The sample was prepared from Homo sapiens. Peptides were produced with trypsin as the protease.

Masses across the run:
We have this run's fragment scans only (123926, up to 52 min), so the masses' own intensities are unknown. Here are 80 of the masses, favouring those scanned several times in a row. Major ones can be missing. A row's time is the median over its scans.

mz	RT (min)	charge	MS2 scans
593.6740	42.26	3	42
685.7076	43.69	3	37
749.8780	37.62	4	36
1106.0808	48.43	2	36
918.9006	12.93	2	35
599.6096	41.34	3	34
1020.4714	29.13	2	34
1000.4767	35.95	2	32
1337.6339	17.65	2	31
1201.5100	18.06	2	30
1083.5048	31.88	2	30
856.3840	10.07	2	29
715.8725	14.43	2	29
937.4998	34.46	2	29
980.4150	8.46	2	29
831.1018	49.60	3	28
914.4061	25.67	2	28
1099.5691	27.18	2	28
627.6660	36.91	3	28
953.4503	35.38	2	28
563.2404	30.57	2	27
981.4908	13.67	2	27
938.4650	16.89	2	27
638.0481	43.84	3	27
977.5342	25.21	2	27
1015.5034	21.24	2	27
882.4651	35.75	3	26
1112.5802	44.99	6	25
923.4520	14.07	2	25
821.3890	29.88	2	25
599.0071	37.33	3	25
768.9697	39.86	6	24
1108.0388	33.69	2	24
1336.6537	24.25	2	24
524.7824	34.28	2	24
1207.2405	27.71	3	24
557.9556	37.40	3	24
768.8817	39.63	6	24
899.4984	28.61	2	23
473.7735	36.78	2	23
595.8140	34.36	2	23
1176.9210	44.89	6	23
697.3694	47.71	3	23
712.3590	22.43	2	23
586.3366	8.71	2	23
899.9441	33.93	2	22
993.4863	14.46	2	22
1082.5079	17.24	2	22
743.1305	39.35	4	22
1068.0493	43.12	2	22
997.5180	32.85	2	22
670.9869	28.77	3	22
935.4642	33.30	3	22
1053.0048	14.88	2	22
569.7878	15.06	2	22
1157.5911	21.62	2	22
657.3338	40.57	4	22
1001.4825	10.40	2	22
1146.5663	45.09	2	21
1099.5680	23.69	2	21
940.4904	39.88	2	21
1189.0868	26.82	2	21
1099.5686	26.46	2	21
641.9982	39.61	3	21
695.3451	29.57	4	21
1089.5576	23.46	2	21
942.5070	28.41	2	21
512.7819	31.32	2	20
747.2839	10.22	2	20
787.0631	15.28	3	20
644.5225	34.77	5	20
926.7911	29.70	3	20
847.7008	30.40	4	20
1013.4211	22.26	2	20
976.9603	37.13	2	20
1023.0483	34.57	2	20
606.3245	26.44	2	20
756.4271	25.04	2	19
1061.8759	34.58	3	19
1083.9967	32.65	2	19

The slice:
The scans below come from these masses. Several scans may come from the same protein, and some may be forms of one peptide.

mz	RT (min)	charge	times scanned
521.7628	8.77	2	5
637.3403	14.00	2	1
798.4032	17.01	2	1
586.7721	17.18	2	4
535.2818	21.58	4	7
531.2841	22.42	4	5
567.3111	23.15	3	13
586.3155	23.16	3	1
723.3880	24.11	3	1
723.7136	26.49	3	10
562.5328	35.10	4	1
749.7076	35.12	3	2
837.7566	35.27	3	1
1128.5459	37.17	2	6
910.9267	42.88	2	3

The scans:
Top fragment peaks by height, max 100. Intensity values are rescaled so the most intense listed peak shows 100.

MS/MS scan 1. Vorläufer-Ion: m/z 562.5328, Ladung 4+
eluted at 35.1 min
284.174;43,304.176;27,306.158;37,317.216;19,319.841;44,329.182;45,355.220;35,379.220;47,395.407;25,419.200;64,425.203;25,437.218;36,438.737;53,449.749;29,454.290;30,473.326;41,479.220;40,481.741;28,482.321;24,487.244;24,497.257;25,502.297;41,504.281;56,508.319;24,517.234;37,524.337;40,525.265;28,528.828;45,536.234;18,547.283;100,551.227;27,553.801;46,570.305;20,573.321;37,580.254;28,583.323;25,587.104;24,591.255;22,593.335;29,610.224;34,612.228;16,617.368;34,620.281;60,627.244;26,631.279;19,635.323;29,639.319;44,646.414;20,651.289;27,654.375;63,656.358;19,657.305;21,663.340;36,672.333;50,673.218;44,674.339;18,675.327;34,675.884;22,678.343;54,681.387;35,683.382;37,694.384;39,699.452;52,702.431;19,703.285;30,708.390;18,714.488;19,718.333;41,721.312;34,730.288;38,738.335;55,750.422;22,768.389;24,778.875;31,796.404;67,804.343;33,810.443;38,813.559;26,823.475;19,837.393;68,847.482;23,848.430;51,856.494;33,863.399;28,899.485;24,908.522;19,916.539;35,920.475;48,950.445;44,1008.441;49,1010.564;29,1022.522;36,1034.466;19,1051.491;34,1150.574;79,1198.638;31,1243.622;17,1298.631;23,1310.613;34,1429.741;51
ID: LTSDYLKEVDVFVSM[+15.9949]GYHK (confidence 90%)
Source protein: Hyaluronan and proteoglycan link protein 1 (HAPLN1, P10915)
Labelled peaks: y2+ (284.174), y7++ (419.200), b5+ (580.254), y5+ (651.289), b6-H2O+ (675.327), y6+ (738.335), y7+ (837.393)

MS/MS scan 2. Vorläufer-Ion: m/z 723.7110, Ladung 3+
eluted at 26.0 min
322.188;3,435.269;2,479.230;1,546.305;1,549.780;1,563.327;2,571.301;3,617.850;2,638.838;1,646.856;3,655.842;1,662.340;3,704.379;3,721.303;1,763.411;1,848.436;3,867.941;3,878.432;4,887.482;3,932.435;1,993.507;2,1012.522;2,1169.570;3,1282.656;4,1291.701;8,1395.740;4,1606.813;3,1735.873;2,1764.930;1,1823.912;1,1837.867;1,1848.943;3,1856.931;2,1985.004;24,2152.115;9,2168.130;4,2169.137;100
ID: AIHIQAEN[+0.9840]GPHLLVEAEQAK (confidence 99%)
Source protein: Hyaluronan and proteoglycan link protein 1 (HAPLN1, P10915)
Labelled peaks: b3+ (322.188), b4+ (435.269), b5-NH3+ (546.305), b5+ (563.327), y11++ (617.850), y18+++ (662.340), b7+ (763.411), y16++ (867.941), b8+ (878.432), y8+ (887.482), b11+ (1169.570), b12+ (1282.656), y12+ (1291.701), b13+ (1395.740), y15+ (1606.813), b17+ (1823.912), y18+ (1985.004), prec+ (2169.137)

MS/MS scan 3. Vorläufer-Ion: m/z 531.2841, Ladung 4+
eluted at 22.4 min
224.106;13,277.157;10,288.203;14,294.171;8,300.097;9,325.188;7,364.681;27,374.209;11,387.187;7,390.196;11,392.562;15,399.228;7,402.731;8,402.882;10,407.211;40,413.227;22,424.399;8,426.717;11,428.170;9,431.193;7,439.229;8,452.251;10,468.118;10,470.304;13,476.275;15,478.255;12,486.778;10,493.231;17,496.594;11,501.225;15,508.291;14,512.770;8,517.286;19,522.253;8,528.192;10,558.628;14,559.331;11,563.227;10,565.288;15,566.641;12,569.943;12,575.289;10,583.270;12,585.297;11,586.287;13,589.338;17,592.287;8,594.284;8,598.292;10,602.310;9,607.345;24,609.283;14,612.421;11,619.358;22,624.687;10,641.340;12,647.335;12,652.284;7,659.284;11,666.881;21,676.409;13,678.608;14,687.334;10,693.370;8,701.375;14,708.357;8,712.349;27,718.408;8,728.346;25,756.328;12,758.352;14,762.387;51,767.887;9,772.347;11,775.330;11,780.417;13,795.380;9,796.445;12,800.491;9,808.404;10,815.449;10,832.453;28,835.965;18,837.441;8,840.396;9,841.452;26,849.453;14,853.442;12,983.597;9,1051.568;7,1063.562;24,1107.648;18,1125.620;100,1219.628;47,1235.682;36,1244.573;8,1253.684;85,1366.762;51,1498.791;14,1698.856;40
ID: SYRW[+15.9949]FLQHRPQVGYIR (confidence 85%); alternatively something unlisted (confidence 15%)
Source protein: Cartilage oligomeric matrix protein (COMP, P49747) (or a close relative)
Labelled peaks: y2+ (288.203), internal PQV (325.188), b3+ (407.211), y4+ (508.291), y5+ (607.345), b4+ (609.283), y14+++ (624.687), y7-NH3+ (815.449), y7+ (832.453), y9+ (1125.620), y10+ (1253.684), y11+ (1366.762), y13-NH3+ (1698.856)

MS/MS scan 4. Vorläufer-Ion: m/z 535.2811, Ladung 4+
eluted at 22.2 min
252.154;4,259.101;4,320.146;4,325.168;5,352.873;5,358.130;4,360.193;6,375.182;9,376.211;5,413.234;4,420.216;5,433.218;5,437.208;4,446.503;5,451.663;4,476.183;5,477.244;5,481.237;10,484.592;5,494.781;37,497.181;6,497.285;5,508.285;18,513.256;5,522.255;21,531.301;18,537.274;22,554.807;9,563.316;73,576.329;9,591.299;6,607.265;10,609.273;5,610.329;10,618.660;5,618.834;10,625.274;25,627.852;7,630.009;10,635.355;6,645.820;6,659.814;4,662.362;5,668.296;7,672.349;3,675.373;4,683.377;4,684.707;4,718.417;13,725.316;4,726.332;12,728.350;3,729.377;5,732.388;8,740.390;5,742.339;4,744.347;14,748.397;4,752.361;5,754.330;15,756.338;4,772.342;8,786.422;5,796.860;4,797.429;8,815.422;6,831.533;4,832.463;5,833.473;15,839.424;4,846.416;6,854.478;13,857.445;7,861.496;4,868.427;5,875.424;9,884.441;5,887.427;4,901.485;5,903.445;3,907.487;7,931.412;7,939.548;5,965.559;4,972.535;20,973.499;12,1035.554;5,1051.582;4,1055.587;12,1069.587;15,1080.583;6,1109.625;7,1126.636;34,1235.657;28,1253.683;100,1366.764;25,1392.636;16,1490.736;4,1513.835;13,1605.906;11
Compared with scan 3, the neutral mass is about 15.99 Da heavier. Shared peaks include scan 3's y4+, y7+, y10+ and y11+. Shifted by that mass, divided by the ion's charge: that scan's b4+ to 625.274, y14+++ to 630.009.
ID: SYRW[+31.9898]FLQHRPQVGYIR (confidence 85%); alternatively something unlisted (confidence 15%)
Source protein: Cartilage oligomeric matrix protein (COMP, P49747) (or a close relative)
Labelled peaks: y8++ (494.781), y4+ (508.285), y9-NH3++ (554.807), y9++ (563.316), b4-H2O+ (607.265), y10-NH3++ (618.834), b4+ (625.274), y14+++ (630.009), y11-NH3++ (675.373), a5+ (744.347), b5-H2O+ (754.330), b5+ (772.342), y7+ (832.463), b15-H2O++ (973.499), y10+ (1253.683), y11+ (1366.764), y12+ (1513.835)

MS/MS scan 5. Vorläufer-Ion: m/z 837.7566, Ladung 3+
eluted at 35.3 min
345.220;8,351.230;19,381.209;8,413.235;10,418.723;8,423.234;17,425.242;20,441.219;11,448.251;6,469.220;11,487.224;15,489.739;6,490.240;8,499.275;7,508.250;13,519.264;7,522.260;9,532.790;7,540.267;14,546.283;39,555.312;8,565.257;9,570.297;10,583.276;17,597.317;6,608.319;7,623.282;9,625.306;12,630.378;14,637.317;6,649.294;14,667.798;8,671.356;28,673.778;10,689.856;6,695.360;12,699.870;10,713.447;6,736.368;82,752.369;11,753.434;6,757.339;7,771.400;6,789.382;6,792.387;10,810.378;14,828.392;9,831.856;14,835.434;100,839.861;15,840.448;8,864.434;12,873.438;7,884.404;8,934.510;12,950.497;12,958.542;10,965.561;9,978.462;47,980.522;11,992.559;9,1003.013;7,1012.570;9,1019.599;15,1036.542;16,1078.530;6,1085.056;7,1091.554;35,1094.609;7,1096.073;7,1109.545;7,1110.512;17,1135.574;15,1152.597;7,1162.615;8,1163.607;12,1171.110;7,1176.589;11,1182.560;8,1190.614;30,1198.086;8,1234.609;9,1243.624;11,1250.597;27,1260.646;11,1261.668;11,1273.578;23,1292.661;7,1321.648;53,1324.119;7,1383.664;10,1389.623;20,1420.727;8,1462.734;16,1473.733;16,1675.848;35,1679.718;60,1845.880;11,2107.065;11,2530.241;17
ID: VRFYEGPELVADSNVVLDTTMR (confidence 99%)
Source protein: Cartilage oligomeric matrix protein (COMP, P49747)
Labelled peaks: b8++ (489.739), y4-H2O+ (490.240), y4+ (508.250), b9++ (546.283), y5+ (623.282), b5+ (695.360), y6+ (736.368), b6+ (752.369), b14++ (789.382), y7+ (835.434), y8+ (934.510), b8+ (978.462), b9+ (1091.554), y10+ (1135.574), b10+ (1190.614), y21-NH3++ (1198.086), b11-H2O+ (1243.624), y11+ (1250.597), b11+ (1261.668), y12+ (1321.648), y13+ (1420.727)

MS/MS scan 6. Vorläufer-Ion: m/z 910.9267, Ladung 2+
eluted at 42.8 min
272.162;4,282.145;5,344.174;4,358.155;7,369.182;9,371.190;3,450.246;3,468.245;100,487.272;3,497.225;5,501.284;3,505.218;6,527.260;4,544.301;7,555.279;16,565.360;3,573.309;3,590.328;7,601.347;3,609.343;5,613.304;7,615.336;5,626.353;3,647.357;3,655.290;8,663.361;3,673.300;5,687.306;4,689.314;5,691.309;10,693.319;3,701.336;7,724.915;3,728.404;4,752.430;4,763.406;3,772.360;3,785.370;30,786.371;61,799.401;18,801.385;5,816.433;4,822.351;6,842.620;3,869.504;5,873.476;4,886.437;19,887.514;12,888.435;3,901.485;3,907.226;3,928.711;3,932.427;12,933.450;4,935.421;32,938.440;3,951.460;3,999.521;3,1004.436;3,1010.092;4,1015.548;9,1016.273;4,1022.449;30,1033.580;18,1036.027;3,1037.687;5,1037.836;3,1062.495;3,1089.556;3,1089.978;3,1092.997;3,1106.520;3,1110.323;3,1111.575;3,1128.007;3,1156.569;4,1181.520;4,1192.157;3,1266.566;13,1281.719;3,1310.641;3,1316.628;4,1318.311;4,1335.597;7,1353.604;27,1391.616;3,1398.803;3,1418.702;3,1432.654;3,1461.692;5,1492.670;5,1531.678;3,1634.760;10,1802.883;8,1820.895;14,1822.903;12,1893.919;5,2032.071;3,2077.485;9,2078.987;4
ID: GHYFWMLSPFSPPSPA (confidence 99%)
Source protein: Proteoglycan 4 (PRG4, Q92954)
Labelled peaks: internal SPP (282.145), b3+ (358.155), y4+ (371.190), y5+ (468.245), b4+ (505.218), y6+ (555.279), b5-H2O+ (673.300), b5+ (691.309), y8+ (799.401), b6+ (822.351), y9+ (886.437), b7+ (935.421), y10+ (999.521), b8-H2O+ (1004.436), b8+ (1022.449), b10+ (1266.566), y12+ (1316.628), b11-H2O+ (1335.597), b11+ (1353.604), b12-H2O+ (1432.654), b14+ (1634.760)

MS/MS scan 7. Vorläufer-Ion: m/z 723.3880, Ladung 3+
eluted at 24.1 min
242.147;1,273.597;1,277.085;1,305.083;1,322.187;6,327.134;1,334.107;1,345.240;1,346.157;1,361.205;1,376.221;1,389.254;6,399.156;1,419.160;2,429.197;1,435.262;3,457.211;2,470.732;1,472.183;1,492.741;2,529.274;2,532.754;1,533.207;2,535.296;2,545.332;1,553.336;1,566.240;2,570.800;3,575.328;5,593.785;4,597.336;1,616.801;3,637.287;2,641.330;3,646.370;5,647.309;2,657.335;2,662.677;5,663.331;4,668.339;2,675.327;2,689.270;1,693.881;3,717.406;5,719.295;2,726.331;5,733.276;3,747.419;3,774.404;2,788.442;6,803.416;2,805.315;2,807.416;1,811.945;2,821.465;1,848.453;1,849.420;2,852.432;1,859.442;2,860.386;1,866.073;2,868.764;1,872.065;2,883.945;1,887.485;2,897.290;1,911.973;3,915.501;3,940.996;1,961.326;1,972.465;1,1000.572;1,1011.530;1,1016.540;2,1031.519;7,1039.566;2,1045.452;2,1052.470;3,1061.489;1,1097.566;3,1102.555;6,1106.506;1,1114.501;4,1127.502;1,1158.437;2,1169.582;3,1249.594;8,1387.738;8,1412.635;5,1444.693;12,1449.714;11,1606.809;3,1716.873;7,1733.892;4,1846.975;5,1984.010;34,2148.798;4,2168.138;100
Relative to scan 2, this peptide measures about 0.97 Da lighter. Recurring here: that scan's b3+ and y8+. Moved by the same mass: scan 2's y18+ to 1984.010.
ID: AIHIQAENGPHLLVEAEQAK (confidence 99%)
Source protein: Hyaluronan and proteoglycan link protein 1 (HAPLN1, P10915)
Labelled peaks: b3+ (322.187), internal VEAE (429.197), b12++ (641.330), y6+ (675.327), b14++ (747.419), y7+ (774.404), y15++ (803.416), b15++ (811.945), b8-H2O+ (859.442), y8+ (887.485), b17++ (911.973), y9+ (1000.572), b19++ (1011.530), b10+ (1031.519), y13-H2O+ (1387.738), y16-NH3+ (1716.873), y16+ (1733.892), y17+ (1846.975), y18+ (1984.010), prec+ (2168.138)

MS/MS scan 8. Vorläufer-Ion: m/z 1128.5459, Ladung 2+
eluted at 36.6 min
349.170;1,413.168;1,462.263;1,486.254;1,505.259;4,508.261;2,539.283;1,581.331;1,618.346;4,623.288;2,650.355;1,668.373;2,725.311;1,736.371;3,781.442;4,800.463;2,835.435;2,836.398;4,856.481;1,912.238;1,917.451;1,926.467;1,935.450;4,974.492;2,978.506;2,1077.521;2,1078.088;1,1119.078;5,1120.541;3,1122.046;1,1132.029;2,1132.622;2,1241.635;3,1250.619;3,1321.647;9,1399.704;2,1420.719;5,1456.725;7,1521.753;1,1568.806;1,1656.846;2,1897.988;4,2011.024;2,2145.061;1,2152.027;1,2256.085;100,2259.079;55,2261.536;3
Relative to scan 5, the neutral mass is about 255.17 Da lighter. The peaks in common include that scan's y4+, y5+, y6+, y7+, y11+, y12+ and y13+. Moved by the same mass: that scan's b9+ to 836.398 (b7+ here), b10+ to 935.450 (b8+ here).
ID: FYEGPELVADSNVVLDTTMR (confidence 90%)
Source protein: Cartilage oligomeric matrix protein (COMP, P49747)
Labelled peaks: y4+ (508.261), y5+ (623.288), y6+ (736.371), y7+ (835.435), b7+ (836.398), b8-H2O+ (917.451), b8+ (935.450), y11+ (1250.619), y12+ (1321.647), y13+ (1420.719)

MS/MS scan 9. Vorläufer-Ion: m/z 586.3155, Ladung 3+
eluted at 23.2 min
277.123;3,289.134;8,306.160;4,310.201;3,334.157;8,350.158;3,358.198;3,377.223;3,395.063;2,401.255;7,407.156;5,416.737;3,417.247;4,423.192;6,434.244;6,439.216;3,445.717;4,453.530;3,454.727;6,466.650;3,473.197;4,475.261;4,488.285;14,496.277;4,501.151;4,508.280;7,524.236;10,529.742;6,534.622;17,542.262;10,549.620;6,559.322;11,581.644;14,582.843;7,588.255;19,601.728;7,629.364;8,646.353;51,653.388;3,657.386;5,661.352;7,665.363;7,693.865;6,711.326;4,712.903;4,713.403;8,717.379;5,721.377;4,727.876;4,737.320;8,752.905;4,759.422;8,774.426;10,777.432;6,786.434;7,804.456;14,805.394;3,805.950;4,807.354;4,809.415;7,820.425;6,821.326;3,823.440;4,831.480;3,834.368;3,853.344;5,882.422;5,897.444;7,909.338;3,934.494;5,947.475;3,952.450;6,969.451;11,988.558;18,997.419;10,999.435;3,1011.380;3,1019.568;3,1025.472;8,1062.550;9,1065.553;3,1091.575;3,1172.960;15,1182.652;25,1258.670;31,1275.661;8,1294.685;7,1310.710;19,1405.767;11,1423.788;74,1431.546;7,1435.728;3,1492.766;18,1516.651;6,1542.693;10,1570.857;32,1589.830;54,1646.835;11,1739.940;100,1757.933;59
ID: WFLQH[+57.0215]RPQVGYIR (confidence 90%)
Source protein: Cartilage oligomeric matrix protein (COMP, P49747) (or a close relative)
Labelled peaks: a2+ (306.160), b2+ (334.157), y7++ (416.737), y3-NH3+ (434.244), b6-NH3++ (454.727), y4+ (508.280), y12-NH3++ (777.432), y8+ (988.558), y9+ (1182.652), y10+ (1310.710), y11+ (1423.788), y12+ (1570.857)

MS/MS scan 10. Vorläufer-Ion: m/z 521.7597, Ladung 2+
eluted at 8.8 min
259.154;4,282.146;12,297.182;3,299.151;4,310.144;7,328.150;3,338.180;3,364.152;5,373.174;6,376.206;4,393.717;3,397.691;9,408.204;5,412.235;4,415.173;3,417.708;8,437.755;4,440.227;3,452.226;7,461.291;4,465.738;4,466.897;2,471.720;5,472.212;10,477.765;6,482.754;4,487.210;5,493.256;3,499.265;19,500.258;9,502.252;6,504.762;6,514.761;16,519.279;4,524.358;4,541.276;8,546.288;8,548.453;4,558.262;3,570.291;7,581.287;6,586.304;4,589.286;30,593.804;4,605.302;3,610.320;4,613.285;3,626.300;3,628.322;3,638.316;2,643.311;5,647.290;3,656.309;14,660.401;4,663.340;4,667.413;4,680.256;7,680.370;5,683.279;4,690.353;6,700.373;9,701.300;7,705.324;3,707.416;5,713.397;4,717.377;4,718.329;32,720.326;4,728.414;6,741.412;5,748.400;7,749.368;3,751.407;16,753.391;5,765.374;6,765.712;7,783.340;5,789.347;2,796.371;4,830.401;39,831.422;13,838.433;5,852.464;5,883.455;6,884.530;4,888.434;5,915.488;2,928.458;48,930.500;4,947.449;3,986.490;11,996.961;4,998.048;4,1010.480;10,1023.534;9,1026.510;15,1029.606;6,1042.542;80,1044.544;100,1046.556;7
ID: GGPLEHNYR (confidence 90%)
Source protein: Carbonic anhydrase 5B, mitochondrial (CA5B, Q9Y2D0)
Labelled peaks: y2+ (338.180), y3+ (452.226), y4+ (589.286), y5-NH3+ (701.300), b7+ (705.324), y5+ (718.329), y6+ (831.422), y7+ (928.458)

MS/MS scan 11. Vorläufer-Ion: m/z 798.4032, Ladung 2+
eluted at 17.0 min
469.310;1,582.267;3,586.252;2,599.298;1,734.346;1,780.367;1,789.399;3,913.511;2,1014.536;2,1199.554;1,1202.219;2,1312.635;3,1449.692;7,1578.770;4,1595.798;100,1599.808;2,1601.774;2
ID: FYRDPTAFGSGIHK (confidence 90%)
Source protein: Hyaluronan and proteoglycan link protein 1 (HAPLN1, P10915)
Labelled peaks: b4+ (582.267), b6+ (780.367), prec-H2O++ (789.399), y10+ (1014.536), b11+ (1199.554), b12+ (1312.635), b13+ (1449.692), prec+ (1595.798)

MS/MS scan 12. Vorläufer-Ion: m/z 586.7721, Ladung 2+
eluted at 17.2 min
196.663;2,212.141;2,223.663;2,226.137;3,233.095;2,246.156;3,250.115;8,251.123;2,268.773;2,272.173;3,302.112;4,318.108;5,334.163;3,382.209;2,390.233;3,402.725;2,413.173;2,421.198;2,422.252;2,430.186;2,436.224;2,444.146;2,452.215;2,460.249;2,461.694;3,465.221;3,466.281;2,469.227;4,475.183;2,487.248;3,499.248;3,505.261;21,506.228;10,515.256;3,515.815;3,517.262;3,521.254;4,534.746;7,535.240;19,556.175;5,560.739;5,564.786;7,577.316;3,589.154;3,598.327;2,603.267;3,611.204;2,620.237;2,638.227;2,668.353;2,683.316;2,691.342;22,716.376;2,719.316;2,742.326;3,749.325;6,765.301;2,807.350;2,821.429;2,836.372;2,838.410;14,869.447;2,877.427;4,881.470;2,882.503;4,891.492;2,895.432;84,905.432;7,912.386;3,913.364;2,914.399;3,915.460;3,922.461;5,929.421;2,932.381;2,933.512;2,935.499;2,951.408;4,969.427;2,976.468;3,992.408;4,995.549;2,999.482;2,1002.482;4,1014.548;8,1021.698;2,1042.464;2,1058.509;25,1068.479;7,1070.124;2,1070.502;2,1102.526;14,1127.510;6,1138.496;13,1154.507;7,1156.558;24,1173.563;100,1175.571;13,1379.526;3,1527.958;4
ID: NYGFWDKDK (confidence 99%)
Source protein: Hyaluronan and proteoglycan link protein 1 (HAPLN1, P10915)
Labelled peaks: b3-NH3+ (318.108), y3+ (390.233), y4-H2O+ (487.248), y4+ (505.261), y5+ (691.342), b6-H2O+ (765.301), y6+ (838.410), y7-H2O+ (877.427), y7+ (895.432)

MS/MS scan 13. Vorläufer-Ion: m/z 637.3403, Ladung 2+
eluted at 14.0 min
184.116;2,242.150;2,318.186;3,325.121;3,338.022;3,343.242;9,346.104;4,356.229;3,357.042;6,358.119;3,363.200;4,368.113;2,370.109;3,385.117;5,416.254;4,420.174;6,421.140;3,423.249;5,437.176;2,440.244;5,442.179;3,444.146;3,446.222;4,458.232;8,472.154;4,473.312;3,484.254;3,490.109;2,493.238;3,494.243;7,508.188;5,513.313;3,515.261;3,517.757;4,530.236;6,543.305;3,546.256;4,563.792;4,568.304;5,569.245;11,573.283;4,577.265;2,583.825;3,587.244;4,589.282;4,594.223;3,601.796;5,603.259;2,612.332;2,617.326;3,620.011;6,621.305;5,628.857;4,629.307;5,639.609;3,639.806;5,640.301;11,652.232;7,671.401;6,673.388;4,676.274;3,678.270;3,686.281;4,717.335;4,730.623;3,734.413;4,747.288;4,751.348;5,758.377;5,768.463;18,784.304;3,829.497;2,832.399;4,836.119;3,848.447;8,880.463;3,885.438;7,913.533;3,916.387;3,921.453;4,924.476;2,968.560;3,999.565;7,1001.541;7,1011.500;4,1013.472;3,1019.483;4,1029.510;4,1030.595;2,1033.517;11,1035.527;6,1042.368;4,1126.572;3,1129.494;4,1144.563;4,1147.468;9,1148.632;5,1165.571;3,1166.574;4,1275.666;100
ID: unknown

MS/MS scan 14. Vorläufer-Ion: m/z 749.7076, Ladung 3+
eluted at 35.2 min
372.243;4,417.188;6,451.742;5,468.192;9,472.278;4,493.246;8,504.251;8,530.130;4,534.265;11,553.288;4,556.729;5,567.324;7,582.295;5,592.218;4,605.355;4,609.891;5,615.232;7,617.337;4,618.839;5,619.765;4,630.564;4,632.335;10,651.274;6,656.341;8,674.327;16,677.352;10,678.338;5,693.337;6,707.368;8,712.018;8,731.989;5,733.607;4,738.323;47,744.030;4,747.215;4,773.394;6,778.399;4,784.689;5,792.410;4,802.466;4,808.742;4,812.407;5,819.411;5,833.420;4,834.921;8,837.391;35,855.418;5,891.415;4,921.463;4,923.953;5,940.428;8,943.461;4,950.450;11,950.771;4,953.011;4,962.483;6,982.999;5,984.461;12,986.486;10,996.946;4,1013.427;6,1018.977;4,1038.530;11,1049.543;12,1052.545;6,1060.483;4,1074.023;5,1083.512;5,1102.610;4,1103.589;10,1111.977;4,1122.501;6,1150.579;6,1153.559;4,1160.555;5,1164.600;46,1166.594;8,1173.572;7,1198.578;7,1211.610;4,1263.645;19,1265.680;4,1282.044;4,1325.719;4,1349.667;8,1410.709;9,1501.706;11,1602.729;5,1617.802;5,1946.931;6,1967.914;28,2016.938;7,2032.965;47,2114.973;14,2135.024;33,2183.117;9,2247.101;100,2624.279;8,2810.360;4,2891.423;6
ID: LTSDYLKEVDVFVSM[+15.9949]GYHK (confidence 90%)
Source protein: Hyaluronan and proteoglycan link protein 1 (HAPLN1, P10915)
Labelled peaks: y4+ (504.251), b11++ (632.335), y6-CH4SO+ (674.327), b6+ (693.337), y6+ (738.323), prec-NH3+++ (744.030), y7-CH4SO+ (773.394), y7+ (837.391), y8+ (984.461), b9+ (1049.543), y9+ (1083.512), b10+ (1164.600), y10+ (1198.578), b11+ (1263.645), b12+ (1410.709), b17-NH3+ (1946.931), y17+ (2032.965), prec+ (2247.101)

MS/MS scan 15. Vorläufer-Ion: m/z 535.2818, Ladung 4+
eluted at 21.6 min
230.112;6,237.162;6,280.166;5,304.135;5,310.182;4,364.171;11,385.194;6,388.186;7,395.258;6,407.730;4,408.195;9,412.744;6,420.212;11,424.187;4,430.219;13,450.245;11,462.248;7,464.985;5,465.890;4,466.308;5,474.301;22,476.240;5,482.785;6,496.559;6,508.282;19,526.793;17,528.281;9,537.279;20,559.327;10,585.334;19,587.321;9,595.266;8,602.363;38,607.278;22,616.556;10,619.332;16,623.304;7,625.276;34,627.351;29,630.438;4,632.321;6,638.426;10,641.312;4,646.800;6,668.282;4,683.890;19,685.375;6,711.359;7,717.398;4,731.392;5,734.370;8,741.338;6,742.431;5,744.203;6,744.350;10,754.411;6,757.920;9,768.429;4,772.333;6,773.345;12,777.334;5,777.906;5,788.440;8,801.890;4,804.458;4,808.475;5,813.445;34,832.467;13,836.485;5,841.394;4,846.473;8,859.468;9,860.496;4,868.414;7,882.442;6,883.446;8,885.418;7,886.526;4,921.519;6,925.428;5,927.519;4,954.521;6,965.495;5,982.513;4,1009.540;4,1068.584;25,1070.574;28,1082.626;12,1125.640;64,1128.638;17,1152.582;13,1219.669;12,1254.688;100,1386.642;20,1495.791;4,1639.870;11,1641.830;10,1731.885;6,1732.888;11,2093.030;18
The same precursor as scan 4. The peaks in common include that scan's b4+, b5+, y4+ and y7+.
ID: SYRW[+31.9898]FLQHRPQVGYIR (confidence 85%); alternatively something unlisted (confidence 15%)
Source protein: Cartilage oligomeric matrix protein (COMP, P49747) (or a close relative)
Labelled peaks: b4-H2O++ (304.135), y4+ (508.282), b4+ (625.276), y10++ (627.351), y11++ (683.890), a5+ (744.350), b5+ (772.333), y7+ (832.467), b6-NH3+ (868.414), b6+ (885.418), b15++ (982.513), y9+ (1125.640), y13+ (1731.885), y13+ 13C (1732.888)

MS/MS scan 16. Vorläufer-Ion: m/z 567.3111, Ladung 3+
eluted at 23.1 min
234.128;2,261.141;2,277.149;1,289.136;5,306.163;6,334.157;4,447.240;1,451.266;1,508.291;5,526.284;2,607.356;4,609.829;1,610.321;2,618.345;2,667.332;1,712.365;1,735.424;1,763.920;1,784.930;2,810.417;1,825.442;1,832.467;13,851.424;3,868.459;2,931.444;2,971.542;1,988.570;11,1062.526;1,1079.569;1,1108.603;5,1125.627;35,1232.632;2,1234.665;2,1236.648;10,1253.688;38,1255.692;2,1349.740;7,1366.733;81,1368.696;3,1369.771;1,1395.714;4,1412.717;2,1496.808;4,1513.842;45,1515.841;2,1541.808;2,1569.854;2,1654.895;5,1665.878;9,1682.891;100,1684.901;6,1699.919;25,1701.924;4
Against scan 9, this peptide measures about 57.01 Da lighter. The peaks in common include scan 9's b2+, y4+ and y8+. Moved by the same mass: that scan's y9+ to 1125.627, y10+ to 1253.688, y12+ to 1513.842.
ID: WFLQHRPQVGYIR (confidence 99%)
Source protein: Cartilage oligomeric matrix protein (COMP, P49747) (or a close relative)
Labelled peaks: a2+ (306.163), b2+ (334.157), b3+ (447.240), y3+ (451.266), y4+ (508.291), y5+ (607.356), b5+ (712.365), y6+ (735.424), y7+ (832.467), b6-NH3+ (851.424), b6+ (868.459), y8-NH3+ (971.542), y8+ (988.570), y9-NH3+ (1108.603), y9+ (1125.627), b10-NH3+ (1232.632), y10-NH3+ (1236.648), y10+ (1253.688), y11-NH3+ (1349.740), b11-NH3+ (1395.714), b11+ (1412.717), y12-NH3+ (1496.808), y12+ (1513.842), prec+ (1699.919)

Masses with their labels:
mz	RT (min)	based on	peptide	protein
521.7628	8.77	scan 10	GGPLEHNYR	CA5B
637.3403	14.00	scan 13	not assigned	-
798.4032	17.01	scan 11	FYRDPTAFGSGIHK	HAPLN1
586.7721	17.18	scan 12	NYGFWDKDK	HAPLN1
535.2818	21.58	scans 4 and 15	SYRW[+31.9898]FLQHRPQVGYIR	COMP (or a close relative)
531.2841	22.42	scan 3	SYRW[+15.9949]FLQHRPQVGYIR	COMP (or a close relative)
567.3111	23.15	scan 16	WFLQHRPQVGYIR	COMP (or a close relative)
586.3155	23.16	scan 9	WFLQH[+57.0215]RPQVGYIR	COMP (or a close relative)
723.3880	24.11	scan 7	AIHIQAENGPHLLVEAEQAK	HAPLN1
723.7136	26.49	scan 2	AIHIQAEN[+0.9840]GPHLLVEAEQAK	HAPLN1
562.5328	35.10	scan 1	LTSDYLKEVDVFVSM[+15.9949]GYHK	HAPLN1
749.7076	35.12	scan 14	LTSDYLKEVDVFVSM[+15.9949]GYHK	HAPLN1
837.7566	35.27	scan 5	VRFYEGPELVADSNVVLDTTMR	COMP
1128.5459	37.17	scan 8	FYEGPELVADSNVVLDTTMR	COMP
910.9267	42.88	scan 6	GHYFWMLSPFSPPSPA	PRG4

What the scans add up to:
- Scans 1, 2, 7, 11, 12 and 14: 4 peptides of Hyaluronan and proteoglycan link protein 1 (HAPLN1, P10915). These scans cover residues 29-48, 63-76, 84-102 and 237-245 of its 354 residues.
- Scans 3, 4, 5, 8, 9, 15 and 16: 4 peptides of Cartilage oligomeric matrix protein (COMP, P49747). These scans cover residues 681-718 of its 757 residues. 2 of the peptides could also come from a close relative.